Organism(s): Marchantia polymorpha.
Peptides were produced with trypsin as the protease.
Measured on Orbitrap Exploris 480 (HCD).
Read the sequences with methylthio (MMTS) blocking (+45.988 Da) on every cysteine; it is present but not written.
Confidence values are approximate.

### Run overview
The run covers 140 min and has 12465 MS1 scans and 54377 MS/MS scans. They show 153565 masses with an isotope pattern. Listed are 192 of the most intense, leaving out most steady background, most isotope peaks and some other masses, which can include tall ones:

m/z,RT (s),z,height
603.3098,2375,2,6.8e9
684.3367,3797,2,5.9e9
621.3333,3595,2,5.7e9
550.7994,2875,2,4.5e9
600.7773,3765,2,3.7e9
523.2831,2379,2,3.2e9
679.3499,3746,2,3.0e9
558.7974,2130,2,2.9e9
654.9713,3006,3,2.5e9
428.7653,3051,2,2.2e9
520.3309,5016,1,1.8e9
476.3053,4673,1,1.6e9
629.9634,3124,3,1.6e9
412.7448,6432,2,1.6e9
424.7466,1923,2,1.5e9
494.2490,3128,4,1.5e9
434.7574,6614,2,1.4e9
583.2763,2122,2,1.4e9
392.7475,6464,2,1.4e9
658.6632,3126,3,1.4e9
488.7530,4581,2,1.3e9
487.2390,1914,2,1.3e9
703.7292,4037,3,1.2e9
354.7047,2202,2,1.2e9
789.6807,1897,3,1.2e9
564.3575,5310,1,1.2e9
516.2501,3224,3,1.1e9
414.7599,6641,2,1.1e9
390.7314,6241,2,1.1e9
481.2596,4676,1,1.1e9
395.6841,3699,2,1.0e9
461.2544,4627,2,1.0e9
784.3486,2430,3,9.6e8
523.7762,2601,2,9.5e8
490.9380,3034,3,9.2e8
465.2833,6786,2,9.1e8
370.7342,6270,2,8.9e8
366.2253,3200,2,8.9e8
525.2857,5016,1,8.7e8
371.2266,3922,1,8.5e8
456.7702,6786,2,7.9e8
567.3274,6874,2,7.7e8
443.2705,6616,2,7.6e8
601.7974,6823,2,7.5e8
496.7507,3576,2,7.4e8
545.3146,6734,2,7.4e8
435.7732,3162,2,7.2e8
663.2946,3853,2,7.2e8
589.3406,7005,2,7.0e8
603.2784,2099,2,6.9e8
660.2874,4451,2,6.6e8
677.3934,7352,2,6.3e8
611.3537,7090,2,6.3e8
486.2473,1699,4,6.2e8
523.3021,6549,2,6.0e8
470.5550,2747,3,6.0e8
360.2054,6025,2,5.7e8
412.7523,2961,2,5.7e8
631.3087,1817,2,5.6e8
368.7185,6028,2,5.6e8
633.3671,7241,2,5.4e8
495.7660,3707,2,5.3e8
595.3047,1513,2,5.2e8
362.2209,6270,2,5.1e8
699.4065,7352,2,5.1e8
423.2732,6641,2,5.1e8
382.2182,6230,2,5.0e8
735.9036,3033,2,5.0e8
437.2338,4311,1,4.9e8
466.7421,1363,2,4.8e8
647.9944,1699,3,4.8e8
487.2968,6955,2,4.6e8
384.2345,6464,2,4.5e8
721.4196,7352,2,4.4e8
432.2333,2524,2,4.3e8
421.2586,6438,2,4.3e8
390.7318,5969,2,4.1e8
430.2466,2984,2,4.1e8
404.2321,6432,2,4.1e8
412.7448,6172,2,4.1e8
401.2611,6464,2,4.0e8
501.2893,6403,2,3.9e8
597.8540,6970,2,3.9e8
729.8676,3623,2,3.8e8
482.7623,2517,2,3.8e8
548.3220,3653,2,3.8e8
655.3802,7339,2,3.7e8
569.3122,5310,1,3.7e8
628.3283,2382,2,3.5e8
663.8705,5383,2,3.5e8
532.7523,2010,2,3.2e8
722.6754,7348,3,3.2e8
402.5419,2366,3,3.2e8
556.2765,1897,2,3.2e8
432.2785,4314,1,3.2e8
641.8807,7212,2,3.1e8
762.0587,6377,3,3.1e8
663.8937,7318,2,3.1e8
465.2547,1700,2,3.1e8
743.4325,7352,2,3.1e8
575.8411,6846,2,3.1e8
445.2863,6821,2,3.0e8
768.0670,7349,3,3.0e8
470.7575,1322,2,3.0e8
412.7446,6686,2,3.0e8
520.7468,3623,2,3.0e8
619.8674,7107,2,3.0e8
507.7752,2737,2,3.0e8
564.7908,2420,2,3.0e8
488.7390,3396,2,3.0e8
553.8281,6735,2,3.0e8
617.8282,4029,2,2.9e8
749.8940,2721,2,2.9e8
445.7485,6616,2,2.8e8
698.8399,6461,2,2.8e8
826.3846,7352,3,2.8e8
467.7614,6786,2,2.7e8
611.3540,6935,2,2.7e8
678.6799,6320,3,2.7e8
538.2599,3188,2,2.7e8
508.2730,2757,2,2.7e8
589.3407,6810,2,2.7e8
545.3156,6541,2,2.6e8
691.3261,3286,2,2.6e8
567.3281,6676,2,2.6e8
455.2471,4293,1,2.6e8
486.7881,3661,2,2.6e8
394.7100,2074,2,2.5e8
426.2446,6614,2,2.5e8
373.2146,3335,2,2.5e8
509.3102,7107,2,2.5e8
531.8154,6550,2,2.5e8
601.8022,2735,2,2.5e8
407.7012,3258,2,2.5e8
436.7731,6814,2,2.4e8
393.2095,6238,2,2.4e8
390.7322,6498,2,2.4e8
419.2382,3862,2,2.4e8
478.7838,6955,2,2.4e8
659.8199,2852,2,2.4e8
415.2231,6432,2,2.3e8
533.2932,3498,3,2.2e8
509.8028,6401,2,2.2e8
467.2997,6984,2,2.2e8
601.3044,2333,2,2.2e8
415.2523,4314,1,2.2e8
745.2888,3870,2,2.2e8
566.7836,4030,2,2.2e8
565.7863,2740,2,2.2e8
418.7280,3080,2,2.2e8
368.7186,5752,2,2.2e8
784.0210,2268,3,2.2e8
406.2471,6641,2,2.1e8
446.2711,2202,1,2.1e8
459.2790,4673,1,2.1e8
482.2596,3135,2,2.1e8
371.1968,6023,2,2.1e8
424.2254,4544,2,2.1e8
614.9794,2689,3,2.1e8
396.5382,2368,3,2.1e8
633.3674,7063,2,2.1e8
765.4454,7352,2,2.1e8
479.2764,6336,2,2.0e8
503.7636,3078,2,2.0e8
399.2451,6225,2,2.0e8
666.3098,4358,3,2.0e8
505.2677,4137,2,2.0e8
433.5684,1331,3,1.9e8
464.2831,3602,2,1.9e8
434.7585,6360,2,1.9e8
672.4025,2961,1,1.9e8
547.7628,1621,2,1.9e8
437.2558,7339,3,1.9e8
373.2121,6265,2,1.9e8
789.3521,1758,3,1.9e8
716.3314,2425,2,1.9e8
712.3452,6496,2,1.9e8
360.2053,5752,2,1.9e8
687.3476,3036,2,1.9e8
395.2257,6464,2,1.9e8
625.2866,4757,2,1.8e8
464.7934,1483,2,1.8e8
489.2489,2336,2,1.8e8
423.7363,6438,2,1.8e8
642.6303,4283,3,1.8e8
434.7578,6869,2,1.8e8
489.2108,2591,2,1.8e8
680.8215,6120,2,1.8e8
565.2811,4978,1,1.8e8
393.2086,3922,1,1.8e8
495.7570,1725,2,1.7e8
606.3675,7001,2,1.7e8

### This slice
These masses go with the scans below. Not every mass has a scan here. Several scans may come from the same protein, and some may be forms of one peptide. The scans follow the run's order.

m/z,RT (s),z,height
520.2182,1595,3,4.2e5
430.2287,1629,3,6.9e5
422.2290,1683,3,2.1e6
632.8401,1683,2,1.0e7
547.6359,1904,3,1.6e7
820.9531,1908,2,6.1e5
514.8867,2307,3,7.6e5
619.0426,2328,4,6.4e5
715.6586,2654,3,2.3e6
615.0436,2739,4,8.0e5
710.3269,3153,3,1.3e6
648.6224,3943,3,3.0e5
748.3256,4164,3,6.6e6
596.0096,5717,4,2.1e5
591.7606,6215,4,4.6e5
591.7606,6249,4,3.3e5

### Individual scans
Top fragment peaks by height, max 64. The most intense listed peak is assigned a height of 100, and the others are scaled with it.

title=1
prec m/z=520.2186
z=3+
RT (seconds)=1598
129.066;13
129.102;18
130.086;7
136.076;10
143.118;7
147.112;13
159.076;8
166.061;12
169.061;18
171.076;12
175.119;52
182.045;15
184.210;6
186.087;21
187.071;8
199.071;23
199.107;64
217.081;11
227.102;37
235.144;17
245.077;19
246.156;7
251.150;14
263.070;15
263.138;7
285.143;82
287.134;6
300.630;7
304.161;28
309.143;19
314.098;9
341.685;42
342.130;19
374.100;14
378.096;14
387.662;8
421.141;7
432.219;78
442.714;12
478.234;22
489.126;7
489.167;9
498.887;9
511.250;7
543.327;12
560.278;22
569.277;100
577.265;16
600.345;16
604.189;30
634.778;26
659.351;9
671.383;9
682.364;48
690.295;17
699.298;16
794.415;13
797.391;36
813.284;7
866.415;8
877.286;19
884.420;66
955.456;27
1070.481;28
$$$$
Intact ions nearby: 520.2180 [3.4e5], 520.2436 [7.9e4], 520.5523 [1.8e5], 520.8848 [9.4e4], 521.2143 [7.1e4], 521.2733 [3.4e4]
Matched peaks:
y(4)	569.28
y(4)^2+	285.14
y(3)	432.22
y(7)	884.42
a(2)	199.11
y(1)	175.12
y(5)	682.36
y(5)^2+	341.69
b(2)	227.10
y(6)	797.39
b(5)	604.19
y(9)	1070.48
y(2)	304.16
y(8)	955.46
y(8)^2+	478.23
b(3)	342.13
int(ED)	245.08
b(8)	877.29
int(DM(+15.99))	263.07
int(DM(+15.99)D)	378.10
int(LH)	251.15
y(7)^2+	442.71
int(ED-CO)	217.08
b(4)	489.17
precursor-CH4SO^3+	498.89
y(7)-H2O	866.42
int(AS)	159.08
int(DA)	187.07
b(8)-CH4SO	813.28
int(M(+15.99)DAS)	421.14
y(2)-NH3	287.13
Putative peptide: PEDM(+15.99)DASDLHQER (firm, 99%)
Source protein: RIN4 pathogenic type III effector avirulence factor Avr cleavage site domain-containing protein (AXG93_4689s1490, A0A176WMZ1)

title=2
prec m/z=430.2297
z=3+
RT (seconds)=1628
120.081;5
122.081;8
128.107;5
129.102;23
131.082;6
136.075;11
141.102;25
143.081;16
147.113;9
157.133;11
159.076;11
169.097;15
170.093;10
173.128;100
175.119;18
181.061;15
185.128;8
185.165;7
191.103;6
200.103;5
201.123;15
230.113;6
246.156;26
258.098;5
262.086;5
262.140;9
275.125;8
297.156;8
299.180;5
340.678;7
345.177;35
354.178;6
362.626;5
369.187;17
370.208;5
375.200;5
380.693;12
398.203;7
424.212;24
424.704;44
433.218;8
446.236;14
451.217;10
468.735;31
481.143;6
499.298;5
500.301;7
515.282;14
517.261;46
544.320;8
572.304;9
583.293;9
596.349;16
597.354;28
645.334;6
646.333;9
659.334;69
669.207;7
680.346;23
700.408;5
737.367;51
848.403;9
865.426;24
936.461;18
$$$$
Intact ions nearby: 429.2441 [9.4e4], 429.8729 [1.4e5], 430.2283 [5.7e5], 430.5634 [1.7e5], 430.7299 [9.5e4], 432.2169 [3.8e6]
Matched peaks:
y(7)	737.37
y(10)^2+	517.26
y(8)-NH3^2+	424.70
y(10)^3+	345.18
y(9)^2+	468.74
y(2)	246.16
y(8)-H2O^2+	424.21
y(8)	865.43
y(6)	680.35
y(9)	936.46
y(1)	175.12
y(7)^2+	369.19
b(2)	143.08
y(4)	446.24
y(5)	583.29
y(8)-NH3	848.40
y(8)^2+	433.22
int(PAQ)	297.16
y(6)^2+	340.68
int(PAQG)	354.18
y(3)	375.20
Putative peptide: AAIPAQGPHAEAR (firm, 99%)
Source protein: RIN4 pathogenic type III effector avirulence factor Avr cleavage site domain-containing protein (AXG93_4689s1490, A0A176WMZ1)

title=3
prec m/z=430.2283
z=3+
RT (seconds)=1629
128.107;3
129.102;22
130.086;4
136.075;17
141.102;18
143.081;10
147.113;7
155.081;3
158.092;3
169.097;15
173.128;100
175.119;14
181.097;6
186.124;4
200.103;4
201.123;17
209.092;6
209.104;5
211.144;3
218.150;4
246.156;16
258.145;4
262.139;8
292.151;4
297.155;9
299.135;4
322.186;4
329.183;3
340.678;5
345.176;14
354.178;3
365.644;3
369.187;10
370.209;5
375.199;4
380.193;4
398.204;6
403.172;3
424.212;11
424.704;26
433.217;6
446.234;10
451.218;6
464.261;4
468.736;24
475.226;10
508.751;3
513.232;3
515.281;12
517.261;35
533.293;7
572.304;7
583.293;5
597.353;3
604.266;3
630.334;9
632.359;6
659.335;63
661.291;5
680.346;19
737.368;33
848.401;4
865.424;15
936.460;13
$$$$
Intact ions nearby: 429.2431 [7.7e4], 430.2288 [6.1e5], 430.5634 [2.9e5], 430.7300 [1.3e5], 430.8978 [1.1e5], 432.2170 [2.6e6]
Same precursor as scan 2 and at about the same time. Shared peaks include scan 2's y(7), y(7)^2+, y(8), y(8)^2+, y(9), y(9)^2+, y(10)^2+ and y(10)^3+.
Matched peaks:
y(10)^2+	517.26
y(7)	737.37
y(8)-NH3^2+	424.70
y(9)^2+	468.74
y(6)	680.35
y(2)	246.16
y(8)	865.42
y(10)^3+	345.18
y(1)	175.12
y(9)	936.46
y(8)-H2O^2+	424.21
b(2)	143.08
y(7)^2+	369.19
y(4)	446.23
int(PAQ)	297.16
y(8)^2+	433.22
y(5)	583.29
y(6)^2+	340.68
y(3)	375.20
y(5)^2+	292.15
y(8)-NH3	848.40
y(10)-NH3^2+	508.75
y(1)-NH3	158.09
int(PAQG)	354.18
Putative peptide: AAIPAQGPHAEAR (firm, 99%)
Source protein: RIN4 pathogenic type III effector avirulence factor Avr cleavage site domain-containing protein (AXG93_4689s1490, A0A176WMZ1)

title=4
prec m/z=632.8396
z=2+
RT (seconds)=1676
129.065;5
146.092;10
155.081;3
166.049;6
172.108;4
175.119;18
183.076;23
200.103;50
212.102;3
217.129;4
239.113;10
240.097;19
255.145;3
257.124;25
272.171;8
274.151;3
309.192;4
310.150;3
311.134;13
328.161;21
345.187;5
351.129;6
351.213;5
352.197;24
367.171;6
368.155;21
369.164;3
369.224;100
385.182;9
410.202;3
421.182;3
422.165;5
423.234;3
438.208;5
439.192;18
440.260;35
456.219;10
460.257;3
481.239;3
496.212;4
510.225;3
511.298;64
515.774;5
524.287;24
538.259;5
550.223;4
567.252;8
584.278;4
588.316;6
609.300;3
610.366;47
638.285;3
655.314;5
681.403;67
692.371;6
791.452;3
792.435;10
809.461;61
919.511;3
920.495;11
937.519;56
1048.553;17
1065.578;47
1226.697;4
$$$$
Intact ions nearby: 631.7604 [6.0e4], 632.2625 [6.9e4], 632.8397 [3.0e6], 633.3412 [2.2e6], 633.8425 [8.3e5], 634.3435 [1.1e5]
Matched peaks:
y(3)	369.22
y(7)	681.40
y(5)	511.30
y(8)	809.46
y(9)	937.52
b(2)	200.10
y(6)	610.37
y(10)	1065.58
y(4)	440.26
int(QQ)	257.12
y(3)-NH3	352.20
b(2)-NH3	183.08
b(3)	328.16
y(1)	175.12
b(4)-NH3	439.19
y(10)-NH3	1048.55
b(3)-NH3	311.13
y(9)-NH3	920.50
b(4)	456.22
y(8)-NH3	792.44
int(QQQ)	385.18
b(5)-NH3	567.25
y(2)	272.17
y(3)-H2O	351.21
b(4)-H2O	438.21
b(6)	655.31
b(5)	584.28
a(2)	172.11
b(6)-NH3	638.29
b(3)-H2O	310.15
y(4)-NH3	423.23
y(2)-NH3	255.15
Putative peptide: AQQQQAVAAPPR (firm, 99%)
Source protein: RIN4 pathogenic type III effector avirulence factor Avr cleavage site domain-containing protein (AXG93_4689s1490, A0A176WMZ1)

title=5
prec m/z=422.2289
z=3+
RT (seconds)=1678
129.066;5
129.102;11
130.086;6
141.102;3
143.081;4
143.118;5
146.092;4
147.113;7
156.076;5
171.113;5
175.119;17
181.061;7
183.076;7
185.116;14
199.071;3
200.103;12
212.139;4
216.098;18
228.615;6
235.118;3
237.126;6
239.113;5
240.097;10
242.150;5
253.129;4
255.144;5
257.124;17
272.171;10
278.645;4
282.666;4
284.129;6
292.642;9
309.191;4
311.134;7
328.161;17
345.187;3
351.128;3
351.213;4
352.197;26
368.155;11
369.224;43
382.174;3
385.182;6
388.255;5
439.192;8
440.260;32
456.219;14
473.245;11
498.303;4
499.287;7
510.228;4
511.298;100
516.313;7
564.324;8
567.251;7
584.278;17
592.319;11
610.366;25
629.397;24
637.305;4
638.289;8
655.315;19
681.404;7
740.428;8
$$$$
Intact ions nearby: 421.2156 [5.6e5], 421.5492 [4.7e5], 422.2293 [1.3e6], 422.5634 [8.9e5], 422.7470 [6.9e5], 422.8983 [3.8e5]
The same neutral mass as scan 4, in a different charge state and at about the same time. Shared peaks include scan 4's b(6), y(1), y(2), y(3), y(4), y(5), y(6) and y(7).
Matched peaks:
y(5)	511.30
y(3)	369.22
y(4)	440.26
y(3)-NH3	352.20
y(6)	610.37
b(6)	655.32
b(5)	584.28
y(1)	175.12
int(QQ)	257.12
b(3)	328.16
b(4)	456.22
y(3)^2+	185.12
b(2)	200.10
y(2)	272.17
b(4)-NH3	439.19
b(6)-NH3	638.29
b(5)-NH3	567.25
y(7)	681.40
b(2)-NH3	183.08
b(3)-NH3	311.13
int(QQQ)	385.18
int(AV)	171.11
y(2)-NH3	255.14
int(AVA)	242.15
int(AV-CO)	143.12
int(AA)	143.08
b(6)-H2O	637.31
y(3)-H2O	351.21
Putative peptide: AQQQQAVAAPPR (firm, 99%)
Source protein: RIN4 pathogenic type III effector avirulence factor Avr cleavage site domain-containing protein (AXG93_4689s1490, A0A176WMZ1)

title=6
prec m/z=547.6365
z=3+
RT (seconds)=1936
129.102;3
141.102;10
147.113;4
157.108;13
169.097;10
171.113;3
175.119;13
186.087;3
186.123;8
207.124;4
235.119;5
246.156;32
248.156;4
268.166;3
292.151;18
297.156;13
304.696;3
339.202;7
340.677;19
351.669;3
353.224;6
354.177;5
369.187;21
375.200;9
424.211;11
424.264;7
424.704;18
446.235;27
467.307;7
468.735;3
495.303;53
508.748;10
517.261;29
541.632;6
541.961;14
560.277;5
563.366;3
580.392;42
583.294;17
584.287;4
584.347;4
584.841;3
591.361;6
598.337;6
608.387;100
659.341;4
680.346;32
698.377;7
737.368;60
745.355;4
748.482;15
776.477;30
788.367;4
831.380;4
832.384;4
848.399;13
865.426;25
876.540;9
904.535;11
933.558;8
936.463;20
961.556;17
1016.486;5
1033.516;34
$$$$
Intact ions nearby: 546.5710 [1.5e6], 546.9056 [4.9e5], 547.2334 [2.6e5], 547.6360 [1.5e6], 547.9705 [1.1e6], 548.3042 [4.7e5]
Compared with scan 2, the neutral mass is about 352.22 Da heavier. The peaks in common include that scan's y(6), y(6)^2+, y(7), y(7)^2+, y(8), y(9), y(9)^2+ and y(10)^2+. Shifted by that mass: scan 2's b(2) to 495.30 (b(5) here).
Matched peaks:
b(6)	608.39
y(7)	737.37
b(5)	495.30
a(6)	580.39
y(10)	1033.52
y(2)	246.16
y(6)	680.35
b(8)	776.48
y(10)^2+	517.26
y(4)	446.24
y(8)	865.43
y(7)^2+	369.19
y(9)	936.46
y(6)^2+	340.68
y(8)-NH3^2+	424.70
y(5)^2+	292.15
y(5)	583.29
b(10)	961.56
a(8)	748.48
precursor-NH3^3+	541.96
y(1)	175.12
y(1)-H2O	157.11
y(8)-NH3	848.40
int(PAQ)	297.16
b(9)	904.54
y(8)-H2O^2+	424.21
y(10)-NH3^2+	508.75
int(PA)	169.10
int(PA-CO)	141.10
y(3)	375.20
a(9)	876.54
a(10)	933.56
b(14)^2+	698.38
a(5)	467.31
b(4)	424.26
int(PVAA)	339.20
precursor-H2O^3+	541.63
b(12)^2+	598.34
b(6)-NH3	591.36
y(10)-NH3	1016.49
int(PH)	235.12
int(PAQG)	354.18
b(5)^2+	248.16
int(PH-CO)	207.12
b(6)^2+	304.70
y(9)^2+	468.74
int(QG)	186.09
int(PVA)	268.17
int(VA)	171.11
Putative peptide: RPVAAIPAQGPHAEAR (firm, 99%)
Source protein: RIN4 pathogenic type III effector avirulence factor Avr cleavage site domain-containing protein (AXG93_4689s1490, A0A176WMZ1)

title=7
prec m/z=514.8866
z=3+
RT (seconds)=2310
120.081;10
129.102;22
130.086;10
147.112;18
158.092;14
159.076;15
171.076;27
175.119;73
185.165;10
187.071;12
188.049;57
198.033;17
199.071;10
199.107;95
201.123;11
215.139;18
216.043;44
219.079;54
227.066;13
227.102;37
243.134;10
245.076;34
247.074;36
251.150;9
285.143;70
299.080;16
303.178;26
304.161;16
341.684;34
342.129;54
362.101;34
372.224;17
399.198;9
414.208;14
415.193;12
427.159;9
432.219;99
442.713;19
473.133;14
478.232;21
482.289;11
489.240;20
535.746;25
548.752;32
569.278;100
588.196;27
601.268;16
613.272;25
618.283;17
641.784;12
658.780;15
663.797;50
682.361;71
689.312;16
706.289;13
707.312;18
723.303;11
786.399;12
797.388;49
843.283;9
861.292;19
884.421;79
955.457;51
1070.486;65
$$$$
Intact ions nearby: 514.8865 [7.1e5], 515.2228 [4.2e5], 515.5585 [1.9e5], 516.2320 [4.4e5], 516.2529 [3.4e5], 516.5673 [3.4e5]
Relative to scan 1, the neutral mass is about 16.00 Da lighter. Shared peaks include scan 1's y(5), y(5)^2+, y(6), y(7), y(7)^2+, y(8), y(8)^2+ and y(9). Shifted by that mass: scan 1's b(5) to 588.20, b(8) to 861.29.
Matched peaks:
y(4)	569.28
y(3)	432.22
a(2)	199.11
y(7)	884.42
y(1)	175.12
y(5)	682.36
y(4)^2+	285.14
y(9)	1070.49
b(3)	342.13
int(DM-CO)	219.08
y(8)	955.46
y(6)	797.39
b(2)	227.10
int(DM)	247.07
int(ED)	245.08
int(DMD)	362.10
y(5)^2+	341.68
b(5)	588.20
y(9)^2+	535.75
y(8)^2+	478.23
b(8)	861.29
y(7)^2+	442.71
y(2)	304.16
y(10)^2+	601.27
y(11)^2+	658.78
int(AS)	159.08
y(1)-NH3	158.09
y(3)-H2O	414.21
int(ED-H2O)	227.07
y(3)-NH3	415.19
int(DA)	187.07
y(12)^2+	723.30
y(6)^2+	399.20
int(LH)	251.15
b(8)-H2O	843.28
Putative peptide: PEDMDASDLHQER (firm, 99%)
Source protein: RIN4 pathogenic type III effector avirulence factor Avr cleavage site domain-containing protein (AXG93_4689s1490, A0A176WMZ1)

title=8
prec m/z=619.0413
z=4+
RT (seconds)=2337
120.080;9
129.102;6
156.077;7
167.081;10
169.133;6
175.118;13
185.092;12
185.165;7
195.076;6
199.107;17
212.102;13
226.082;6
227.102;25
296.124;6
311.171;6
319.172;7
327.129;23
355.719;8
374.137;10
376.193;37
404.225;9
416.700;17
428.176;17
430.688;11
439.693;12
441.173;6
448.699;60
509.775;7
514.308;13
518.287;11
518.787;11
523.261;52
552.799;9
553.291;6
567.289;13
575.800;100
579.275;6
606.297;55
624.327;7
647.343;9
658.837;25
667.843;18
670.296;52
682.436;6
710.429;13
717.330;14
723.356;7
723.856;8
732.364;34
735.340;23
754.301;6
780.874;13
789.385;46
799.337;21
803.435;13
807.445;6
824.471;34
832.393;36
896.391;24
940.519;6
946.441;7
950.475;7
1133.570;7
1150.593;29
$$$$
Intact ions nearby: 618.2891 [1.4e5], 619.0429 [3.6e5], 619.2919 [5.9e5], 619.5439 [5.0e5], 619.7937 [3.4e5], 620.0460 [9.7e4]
Matched peaks:
b(11)^2+	575.80
y(8)^2+	448.70
y(6)-CH4SO	606.30
y(5)	523.26
y(6)	670.30
b(15)^2+	789.39
y(4)	376.19
y(8)-CH4SO	832.39
b(8)	824.47
b(14)^2+	732.36
b(11)	1150.59
b(13)-H2O^2+	658.84
int(PE)	227.10
y(8)	896.39
int(PND)	327.13
y(7)-CH4SO	735.34
y(7)	799.34
b(13)^2+	667.84
y(8)-CH4SO^2+	416.70
int(PE-CO)	199.11
int(PSEN)	428.18
b(11)-NH3^2+	567.29
b(15)-NH3^2+	780.87
b(7)	710.43
y(1)	175.12
int(NP)	212.10
b(5)	514.31
y(8)-H2O^2+	439.69
int(PS)	185.09
b(10)^2+ iso1	518.79
b(10)^2+	518.29
int(PEM(+15.99))	374.14
int(PS-H2O)	167.08
b(8)-NH3^2+	404.23
immonium F	120.08
b(14)-NH3^2+	723.86
b(7)^2+	355.72
b(14)-H2O^2+	723.36
b(11)-NH3	1133.57
b(12)^2+	624.33
y(3)	319.17
b(10)-NH3^2+	509.78
y(9)-CH4SO	946.44
int(NPND)	441.17
int(PVN)	311.17
b(8)-NH3	807.45
a(7)	682.44
Putative peptide: TGR(+14.02)GKPVNPNDPSENPEM(+15.99)FGGSR (tentative, 50%) / TGRGK(+14.02)PVNPNDPSENPEM(+15.99)FGGSR (speculative, 35%)
Source protein: RIN4 pathogenic type III effector avirulence factor Avr cleavage site domain-containing protein (AXG93_4689s1490, A0A176WMZ1)

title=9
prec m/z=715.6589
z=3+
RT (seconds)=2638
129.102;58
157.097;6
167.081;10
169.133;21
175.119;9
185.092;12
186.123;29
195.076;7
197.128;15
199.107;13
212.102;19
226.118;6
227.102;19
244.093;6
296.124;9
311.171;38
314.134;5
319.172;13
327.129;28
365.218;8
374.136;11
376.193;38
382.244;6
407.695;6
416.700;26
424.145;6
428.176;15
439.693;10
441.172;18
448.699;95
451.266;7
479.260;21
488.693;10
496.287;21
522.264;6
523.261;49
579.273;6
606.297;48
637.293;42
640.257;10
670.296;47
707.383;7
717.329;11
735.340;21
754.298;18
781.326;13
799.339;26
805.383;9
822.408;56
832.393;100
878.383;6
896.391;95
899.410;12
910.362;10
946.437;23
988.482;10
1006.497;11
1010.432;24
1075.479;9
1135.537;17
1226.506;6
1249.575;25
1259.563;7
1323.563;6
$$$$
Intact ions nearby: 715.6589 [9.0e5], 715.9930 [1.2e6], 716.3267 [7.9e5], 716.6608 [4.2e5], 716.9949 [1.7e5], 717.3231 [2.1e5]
Matched peaks:
y(8)-CH4SO	832.39
y(8)^2+	448.70
y(8)	896.39
b(8)	822.41
y(5)	523.26
y(6)-CH4SO	606.30
y(6)	670.30
int(PVNPND)	637.29
int(PVN)	311.17
y(4)	376.19
b(2)	186.12
int(PND)	327.13
y(8)-CH4SO^2+	416.70
y(7)	799.34
b(12)	1249.58
y(9)	1010.43
y(9)-CH4SO	946.44
int(PV-CO)	169.13
b(5)	496.29
y(7)-CH4SO	735.34
b(5)-NH3	479.26
int(NP)	212.10
int(PE)	227.10
int(NPND)	441.17
b(11)	1135.54
int(PSEN)	428.18
int(PV)	197.13
y(7)-H2O	781.33
y(3)	319.17
int(PE-CO)	199.11
int(PS)	185.09
int(PEM(+15.99))	374.14
b(10)	1006.50
y(8)-H2O^2+	439.69
int(PS-H2O)	167.08
int(PNDPSE)	640.26
b(10)-H2O	988.48
int(PSE-H2O)	296.12
y(1)	175.12
b(8)-NH3	805.38
y(10)-CH4SO	1075.48
b(4)-NH3	365.22
y(12)-CH4SO	1259.56
b(7)	707.38
b(4)	382.24
y(8)-H2O	878.38
int(PS-CO)	157.10
y(11)	1226.51
y(12)	1323.56
int(PVNPN)	522.26
int(EN)	244.09
int(PSE)	314.13
Putative peptide: GKPVNPNDPSENPEM(+15.99)FGGSR (firm, 99%)
Source protein: RIN4 pathogenic type III effector avirulence factor Avr cleavage site domain-containing protein (AXG93_4689s1490, A0A176WMZ1)

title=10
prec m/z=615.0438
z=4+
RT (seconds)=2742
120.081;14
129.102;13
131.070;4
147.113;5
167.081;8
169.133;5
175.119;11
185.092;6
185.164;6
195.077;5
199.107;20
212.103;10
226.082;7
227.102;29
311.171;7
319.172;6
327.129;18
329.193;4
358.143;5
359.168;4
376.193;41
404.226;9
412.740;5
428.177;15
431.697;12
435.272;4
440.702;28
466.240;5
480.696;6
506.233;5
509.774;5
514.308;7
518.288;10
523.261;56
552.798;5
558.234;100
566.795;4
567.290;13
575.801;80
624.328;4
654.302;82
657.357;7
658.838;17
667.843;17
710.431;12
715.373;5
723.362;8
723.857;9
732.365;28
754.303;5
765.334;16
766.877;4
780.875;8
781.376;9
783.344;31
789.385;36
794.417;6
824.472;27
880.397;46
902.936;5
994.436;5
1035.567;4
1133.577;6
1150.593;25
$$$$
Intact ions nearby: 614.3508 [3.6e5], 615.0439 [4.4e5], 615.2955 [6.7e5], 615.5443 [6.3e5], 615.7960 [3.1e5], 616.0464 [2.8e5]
Compared with scan 9, this peptide measures about 312.19 Da heavier. The peaks in common include that scan's y(1), y(3), y(4) and y(5).
Matched peaks:
y(6)	654.30
b(11)^2+	575.80
y(5)	523.26
y(8)	880.40
y(4)	376.19
b(15)^2+	789.39
y(7)	783.34
int(PE)	227.10
b(14)^2+	732.37
y(8)^2+	440.70
b(8)	824.47
b(11)	1150.59
int(PE-CO)	199.11
int(PND)	327.13
b(13)-H2O^2+	658.84
b(13)^2+	667.84
y(7)-H2O	765.33
int(PSEN)	428.18
immonium F	120.08
b(11)-NH3^2+	567.29
y(8)-H2O^2+	431.70
b(7)	710.43
y(1)	175.12
b(10)^2+	518.29
int(NP)	212.10
b(15)-NH3^2+ iso1	781.38
b(8)-NH3^2+	404.23
b(14)-NH3^2+	723.86
b(15)-NH3^2+	780.88
int(PS-H2O)	167.08
b(14)-H2O^2+	723.36
int(PVN)	311.17
b(5)	514.31
int(PS)	185.09
b(11)-NH3	1133.58
y(3)	319.17
b(8)^2+	412.74
y(9)	994.44
y(5)-NH3	506.23
int(PEM)	358.14
b(10)-NH3^2+	509.77
y(4)-NH3	359.17
b(3)	329.19
b(11)-H2O^2+	566.80
b(12)^2+	624.33
b(10)	1035.57
Putative peptide: TGR(+14.02)GKPVNPNDPSENPEMFGGSR (fair, 75%) / TGRGK(+14.02)PVNPNDPSENPEMFGGSR (speculative, 10%)
Source protein: RIN4 pathogenic type III effector avirulence factor Avr cleavage site domain-containing protein (AXG93_4689s1490, A0A176WMZ1)

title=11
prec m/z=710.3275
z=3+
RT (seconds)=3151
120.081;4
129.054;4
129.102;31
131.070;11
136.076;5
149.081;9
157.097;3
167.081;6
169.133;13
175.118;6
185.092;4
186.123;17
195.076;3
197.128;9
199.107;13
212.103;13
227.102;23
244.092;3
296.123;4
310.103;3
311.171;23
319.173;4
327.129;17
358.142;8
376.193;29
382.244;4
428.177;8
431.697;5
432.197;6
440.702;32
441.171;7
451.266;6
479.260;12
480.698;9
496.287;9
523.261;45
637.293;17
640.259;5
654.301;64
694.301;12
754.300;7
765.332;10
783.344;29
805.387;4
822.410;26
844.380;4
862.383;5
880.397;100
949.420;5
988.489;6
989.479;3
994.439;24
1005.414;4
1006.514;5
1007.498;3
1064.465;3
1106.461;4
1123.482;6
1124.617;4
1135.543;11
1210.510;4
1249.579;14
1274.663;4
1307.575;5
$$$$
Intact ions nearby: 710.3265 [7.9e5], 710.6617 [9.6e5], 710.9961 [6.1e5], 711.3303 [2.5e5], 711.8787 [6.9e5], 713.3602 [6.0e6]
Relative to scan 9, the neutral mass is about 15.99 Da lighter. The peaks in common include scan 9's b(5), b(8), b(11), b(12), y(1), y(3), y(4) and y(5). Moved by the same mass, divided by the ion's charge: scan 9's y(6) to 654.30, y(7) to 783.34, y(8) to 880.40, y(8)^2+ to 440.70, y(9) to 994.44.
Matched peaks:
y(8)	880.40
y(6)	654.30
y(5)	523.26
y(8)^2+	440.70
y(7)	783.34
y(4)	376.19
b(8)	822.41
y(9)	994.44
int(PE)	227.10
int(PVN)	311.17
b(2)	186.12
int(PND)	327.13
int(PVNPND)	637.29
b(12)	1249.58
int(PV-CO)	169.13
int(PE-CO)	199.11
int(NP)	212.10
b(5)-NH3	479.26
b(11)	1135.54
y(7)-H2O	765.33
int(PV)	197.13
b(5)	496.29
int(PSEN)	428.18
int(PEM)	358.14
int(NPND)	441.17
b(10)-H2O	988.49
int(PS-H2O)	167.08
y(1)	175.12
y(10)	1123.48
y(8)-H2O	862.38
y(12)	1307.58
int(PNDPSE)	640.26
y(8)-H2O^2+	431.70
y(3)	319.17
y(11)	1210.51
int(PS)	185.09
b(4)	382.24
y(10)-NH3	1106.46
b(8)-NH3	805.39
immonium F	120.08
int(EN)	244.09
int(PS-CO)	157.10
Putative peptide: GKPVNPNDPSENPEMFGGSR (firm, 99%)
Source protein: RIN4 pathogenic type III effector avirulence factor Avr cleavage site domain-containing protein (AXG93_4689s1490, A0A176WMZ1)

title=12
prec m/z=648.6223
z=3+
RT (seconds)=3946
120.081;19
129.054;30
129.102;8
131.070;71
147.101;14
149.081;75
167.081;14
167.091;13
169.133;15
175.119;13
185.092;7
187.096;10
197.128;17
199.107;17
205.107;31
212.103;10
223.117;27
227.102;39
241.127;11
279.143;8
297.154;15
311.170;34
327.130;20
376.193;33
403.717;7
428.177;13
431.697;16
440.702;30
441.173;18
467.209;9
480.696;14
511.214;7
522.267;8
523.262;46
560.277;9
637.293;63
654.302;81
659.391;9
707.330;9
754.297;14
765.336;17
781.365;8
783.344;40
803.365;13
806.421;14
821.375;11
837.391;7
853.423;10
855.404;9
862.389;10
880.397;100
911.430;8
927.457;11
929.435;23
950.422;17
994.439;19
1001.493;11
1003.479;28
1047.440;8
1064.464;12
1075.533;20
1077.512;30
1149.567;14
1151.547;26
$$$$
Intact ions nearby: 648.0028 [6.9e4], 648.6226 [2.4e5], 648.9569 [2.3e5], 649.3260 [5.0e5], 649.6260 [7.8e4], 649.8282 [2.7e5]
Compared with scan 11, the neutral mass is about 185.12 Da lighter. Recurring here: scan 11's y(1), y(4), y(5), y(6), y(7), y(8), y(8)^2+ and y(9). Shifted by that mass: that scan's b(4) to 197.13 (b(2) here), b(5) to 311.17 (b(3) here), b(8) to 637.29 (b(6) here), b(11) to 950.42 (b(9) here), b(12) to 1064.46 (b(10) here).
Matched peaks:
y(8)	880.40
y(6)	654.30
b(6)	637.29
y(5)	523.26
y(7)	783.34
int(PE)	227.10
b(3)	311.17
y(4)	376.19
y(8)^2+	440.70
int(PND)	327.13
y(9)	994.44
immonium F	120.08
int(NPND)	441.17
b(2)	197.13
y(7)-H2O	765.34
b(9)	950.42
int(PE-CO)	199.11
y(8)-H2O^2+	431.70
a(2)	169.13
int(PS-H2O)	167.08
int(PSEN)	428.18
b(8)-H2O	803.37
y(1)	175.12
b(10)	1064.46
b(8)	821.38
y(8)-H2O	862.39
int(NP)	212.10
b(10)-NH3	1047.44
b(5)	522.27
int(PS)	185.09
int(PNDPS)	511.21
Putative peptide: PVNPNDPSENPEMFGGSR (firm, 99%)
Source protein: RIN4 pathogenic type III effector avirulence factor Avr cleavage site domain-containing protein (AXG93_4689s1490, A0A176WMZ1)

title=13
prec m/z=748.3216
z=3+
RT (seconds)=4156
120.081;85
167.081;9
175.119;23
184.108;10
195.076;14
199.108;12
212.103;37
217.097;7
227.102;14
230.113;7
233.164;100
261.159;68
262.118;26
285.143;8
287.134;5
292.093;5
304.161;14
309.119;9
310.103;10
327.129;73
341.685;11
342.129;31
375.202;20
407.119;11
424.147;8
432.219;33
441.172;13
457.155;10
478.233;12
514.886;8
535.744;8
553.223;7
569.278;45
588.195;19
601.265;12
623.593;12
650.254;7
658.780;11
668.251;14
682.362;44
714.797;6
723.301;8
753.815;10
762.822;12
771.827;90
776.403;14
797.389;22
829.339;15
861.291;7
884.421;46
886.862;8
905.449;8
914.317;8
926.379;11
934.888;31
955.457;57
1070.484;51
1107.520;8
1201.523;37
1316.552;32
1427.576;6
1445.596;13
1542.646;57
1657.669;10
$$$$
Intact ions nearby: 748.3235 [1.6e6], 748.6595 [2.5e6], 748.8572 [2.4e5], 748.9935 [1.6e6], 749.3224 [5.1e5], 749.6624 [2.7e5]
Compared with scan 7, the neutral mass is about 700.30 Da heavier. The peaks in common include that scan's y(7), y(8), y(8)^2+, y(9), y(9)^2+, y(10)^2+, y(11)^2+ and y(12)^2+.
Matched peaks:
a(2)	233.16
y(13)^2+	771.83
immonium F	120.08
int(PND)	327.13
b(2)	261.16
y(13)	1542.65
y(8)	955.46
y(9)	1070.48
y(7)	884.42
y(4)	569.28
y(5)	682.36
y(10)	1201.52
int(NP)	212.10
y(3)	432.22
y(11)	1316.55
y(16)^2+	934.89
int(DPE)	342.13
int(FN)	262.12
y(1)	175.12
y(6)	797.39
b(3)	375.20
int(PEDMD)	588.20
y(14)^2+	829.34
int(PNDPED)	668.25
y(2)	304.16
int(PE)	227.10
int(NPND)	441.17
y(12)	1445.60
y(16)^3+	623.59
int(PE-CO)	199.11
y(10)^2+	601.27
y(8)^2+	478.23
y(13)-H2O^2+	762.82
y(5)^2+	341.69
y(16)-NH3^2+	926.38
y(11)^2+	658.78
y(14)	1657.67
int(DPED)	457.16
int(NP-CO)	184.11
y(4)^2+	285.14
y(12)^2+	723.30
y(9)^2+	535.74
int(PNDPE)	553.22
y(12)-H2O	1427.58
y(2)-NH3	287.13
Putative peptide: IFNPNDPEDMDASDLHQER (good, 90%)
Source protein: RIN4 pathogenic type III effector avirulence factor Avr cleavage site domain-containing protein (AXG93_4689s1490, A0A176WMZ1)

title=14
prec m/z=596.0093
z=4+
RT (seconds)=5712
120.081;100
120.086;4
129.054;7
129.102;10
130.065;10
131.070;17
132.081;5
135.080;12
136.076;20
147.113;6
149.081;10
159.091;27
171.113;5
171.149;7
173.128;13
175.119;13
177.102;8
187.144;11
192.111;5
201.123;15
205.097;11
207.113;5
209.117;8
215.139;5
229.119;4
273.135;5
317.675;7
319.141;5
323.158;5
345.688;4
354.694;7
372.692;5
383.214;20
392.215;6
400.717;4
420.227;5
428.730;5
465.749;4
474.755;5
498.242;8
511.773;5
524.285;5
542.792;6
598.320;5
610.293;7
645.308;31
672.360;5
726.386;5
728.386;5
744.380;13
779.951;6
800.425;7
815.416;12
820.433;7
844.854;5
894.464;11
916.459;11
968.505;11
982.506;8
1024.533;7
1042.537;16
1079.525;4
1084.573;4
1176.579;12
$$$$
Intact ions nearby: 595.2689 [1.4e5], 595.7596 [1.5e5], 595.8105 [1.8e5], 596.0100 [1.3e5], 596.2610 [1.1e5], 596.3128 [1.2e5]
Matched peaks:
immonium F	120.08
y(5)	645.31
immonium W	159.09
y(3)	383.21
immonium Y	136.08
y(1)	175.12
y(6)	744.38
y(7)	815.42
y(10)	1176.58
y(8)	916.46
b(2)	205.10
a(2)	177.10
y(4)	498.24
b(3)	319.14
y(5)^2+	323.16
y(6)^2+	372.69
y(3)^2+	192.11
int(AV)	171.11
y(9)	1079.53
Putative peptide: FGNWDANDHM(+15.99)PYTAVFDHAR as its M+1 isotope (fair, 65%) / FGNW(+15.99)DANDHMPYTAVFDHAR as its M+1 isotope (speculative, 30%)
Source protein: RIN4 pathogenic type III effector avirulence factor Avr cleavage site domain-containing protein (AXG93_4689s1490, A0A176WMZ1)

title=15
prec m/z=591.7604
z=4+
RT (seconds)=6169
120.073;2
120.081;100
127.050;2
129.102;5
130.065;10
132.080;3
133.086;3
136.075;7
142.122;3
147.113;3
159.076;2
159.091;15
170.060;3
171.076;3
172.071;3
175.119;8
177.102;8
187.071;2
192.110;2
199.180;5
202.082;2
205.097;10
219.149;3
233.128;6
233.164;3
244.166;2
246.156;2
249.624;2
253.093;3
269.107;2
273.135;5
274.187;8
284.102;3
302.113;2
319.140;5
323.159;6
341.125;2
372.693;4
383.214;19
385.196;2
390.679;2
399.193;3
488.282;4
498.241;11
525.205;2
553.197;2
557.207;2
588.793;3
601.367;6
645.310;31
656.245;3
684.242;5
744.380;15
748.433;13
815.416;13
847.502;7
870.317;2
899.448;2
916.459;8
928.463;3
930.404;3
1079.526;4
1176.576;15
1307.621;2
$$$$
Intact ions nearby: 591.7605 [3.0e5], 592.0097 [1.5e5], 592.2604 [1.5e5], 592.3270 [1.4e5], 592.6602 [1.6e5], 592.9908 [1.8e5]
Matched peaks:
immonium F	120.08
y(5)	645.31
y(3)	383.21
immonium W	159.09
y(6)	744.38
y(10)	1176.58
y(7)	815.42
y(4)	498.24
b(2)	205.10
y(8)	916.46
y(1)	175.12
a(2)	177.10
immonium Y	136.08
y(5)^2+	323.16
b(3)	319.14
y(6)^2+	372.69
y(9)	1079.53
y(16)^2+	930.40
y(10)^2+	588.79
int(DH)	253.09
int(GN)	172.07
b(3)-NH3	302.11
y(11)	1307.62
y(2)	246.16
int(DA)	187.07
int(HM)	269.11
int(DA-CO)	159.08
y(4)^2+	249.62
y(3)^2+	192.11
Putative peptide: FGNWDANDHMPYTAVFDHAR (firm, 99%)
Source protein: RIN4 pathogenic type III effector avirulence factor Avr cleavage site domain-containing protein (AXG93_4689s1490, A0A176WMZ1)

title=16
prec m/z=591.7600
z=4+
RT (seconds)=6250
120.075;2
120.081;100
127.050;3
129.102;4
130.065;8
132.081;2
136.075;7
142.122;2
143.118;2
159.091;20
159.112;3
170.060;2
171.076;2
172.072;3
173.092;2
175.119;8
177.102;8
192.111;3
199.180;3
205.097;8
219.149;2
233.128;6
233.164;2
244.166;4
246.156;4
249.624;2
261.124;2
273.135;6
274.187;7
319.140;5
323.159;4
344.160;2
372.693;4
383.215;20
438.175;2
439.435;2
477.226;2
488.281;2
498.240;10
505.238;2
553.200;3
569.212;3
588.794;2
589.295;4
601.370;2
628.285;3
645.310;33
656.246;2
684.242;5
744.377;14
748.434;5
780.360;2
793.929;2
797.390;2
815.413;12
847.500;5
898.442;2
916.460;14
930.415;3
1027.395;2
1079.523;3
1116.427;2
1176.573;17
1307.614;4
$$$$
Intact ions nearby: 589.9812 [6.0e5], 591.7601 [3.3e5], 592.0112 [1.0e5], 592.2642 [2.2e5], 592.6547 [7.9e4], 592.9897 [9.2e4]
The same precursor as scan 15. Shared peaks include that scan's y(6)^2+, y(7), y(8), y(9), y(10), y(10)^2+, y(11) and y(16)^2+.
Matched peaks:
immonium F	120.08
y(5)	645.31
y(3)	383.22
immonium W	159.09
y(10)	1176.57
y(6)	744.38
y(8)	916.46
y(7)	815.41
y(4)	498.24
b(2)	205.10
y(1)	175.12
a(2)	177.10
immonium Y	136.08
int(PY-CO)	233.13
b(3)	319.14
y(5)^2+	323.16
y(6)^2+	372.69
y(2)	246.16
y(11)	1307.61
int(GN)	172.07
y(3)^2+	192.11
y(9)	1079.52
y(5)-NH3	628.29
y(16)^2+	930.42
y(4)^2+	249.62
y(10)^2+	588.79
y(13)^2+	780.36
int(TA)	173.09
int(PY)	261.12
int(ANDH)	438.18
y(8)-H2O	898.44
Putative peptide: FGNWDANDHMPYTAVFDHAR (firm, 99%)
Source protein: RIN4 pathogenic type III effector avirulence factor Avr cleavage site domain-containing protein (AXG93_4689s1490, A0A176WMZ1)

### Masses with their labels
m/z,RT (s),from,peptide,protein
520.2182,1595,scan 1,PEDM(+15.99)DASDLHQER,RIN4 pathogenic type III effector avirulence factor Avr cleavage site domain-containing protein (A0A176WMZ1)
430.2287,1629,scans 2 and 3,AAIPAQGPHAEAR,RIN4 pathogenic type III effector avirulence factor Avr cleavage site domain-containing protein (A0A176WMZ1)
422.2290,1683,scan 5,AQQQQAVAAPPR,RIN4 pathogenic type III effector avirulence factor Avr cleavage site domain-containing protein (A0A176WMZ1)
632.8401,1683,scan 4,AQQQQAVAAPPR,RIN4 pathogenic type III effector avirulence factor Avr cleavage site domain-containing protein (A0A176WMZ1)
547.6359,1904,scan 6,RPVAAIPAQGPHAEAR,RIN4 pathogenic type III effector avirulence factor Avr cleavage site domain-containing protein (A0A176WMZ1)
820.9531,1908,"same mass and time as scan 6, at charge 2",RPVAAIPAQGPHAEAR,RIN4 pathogenic type III effector avirulence factor Avr cleavage site domain-containing protein (A0A176WMZ1)
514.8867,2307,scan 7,PEDMDASDLHQER,RIN4 pathogenic type III effector avirulence factor Avr cleavage site domain-containing protein (A0A176WMZ1)
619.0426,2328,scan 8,TGR(+14.02)GKPVNPNDPSENPEM(+15.99)FGGSR (site uncertain),RIN4 pathogenic type III effector avirulence factor Avr cleavage site domain-containing protein (A0A176WMZ1)
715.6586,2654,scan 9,GKPVNPNDPSENPEM(+15.99)FGGSR,RIN4 pathogenic type III effector avirulence factor Avr cleavage site domain-containing protein (A0A176WMZ1)
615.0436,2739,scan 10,TGR(+14.02)GKPVNPNDPSENPEMFGGSR (site uncertain),RIN4 pathogenic type III effector avirulence factor Avr cleavage site domain-containing protein (A0A176WMZ1)
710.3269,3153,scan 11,GKPVNPNDPSENPEMFGGSR,RIN4 pathogenic type III effector avirulence factor Avr cleavage site domain-containing protein (A0A176WMZ1)
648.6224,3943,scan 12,PVNPNDPSENPEMFGGSR,RIN4 pathogenic type III effector avirulence factor Avr cleavage site domain-containing protein (A0A176WMZ1)
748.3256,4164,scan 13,IFNPNDPEDMDASDLHQER,RIN4 pathogenic type III effector avirulence factor Avr cleavage site domain-containing protein (A0A176WMZ1)
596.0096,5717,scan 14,FGNWDANDHM(+15.99)PYTAVFDHAR as its M+1 isotope (site uncertain),RIN4 pathogenic type III effector avirulence factor Avr cleavage site domain-containing protein (A0A176WMZ1)
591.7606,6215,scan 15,FGNWDANDHMPYTAVFDHAR,RIN4 pathogenic type III effector avirulence factor Avr cleavage site domain-containing protein (A0A176WMZ1)
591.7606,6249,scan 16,FGNWDANDHMPYTAVFDHAR,RIN4 pathogenic type III effector avirulence factor Avr cleavage site domain-containing protein (A0A176WMZ1)

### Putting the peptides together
- Scans 1, 2, 3, 4, 5, 6, 7, 8, 9, 10, 11, 12, 13, 14, 15 and 16: 9 peptides of RIN4 pathogenic type III effector avirulence factor Avr cleavage site domain-containing protein (AXG93_4689s1490, A0A176WMZ1). These scans cover residues 10-52, 62-80, 93-104 and 113-128 of its 425 residues.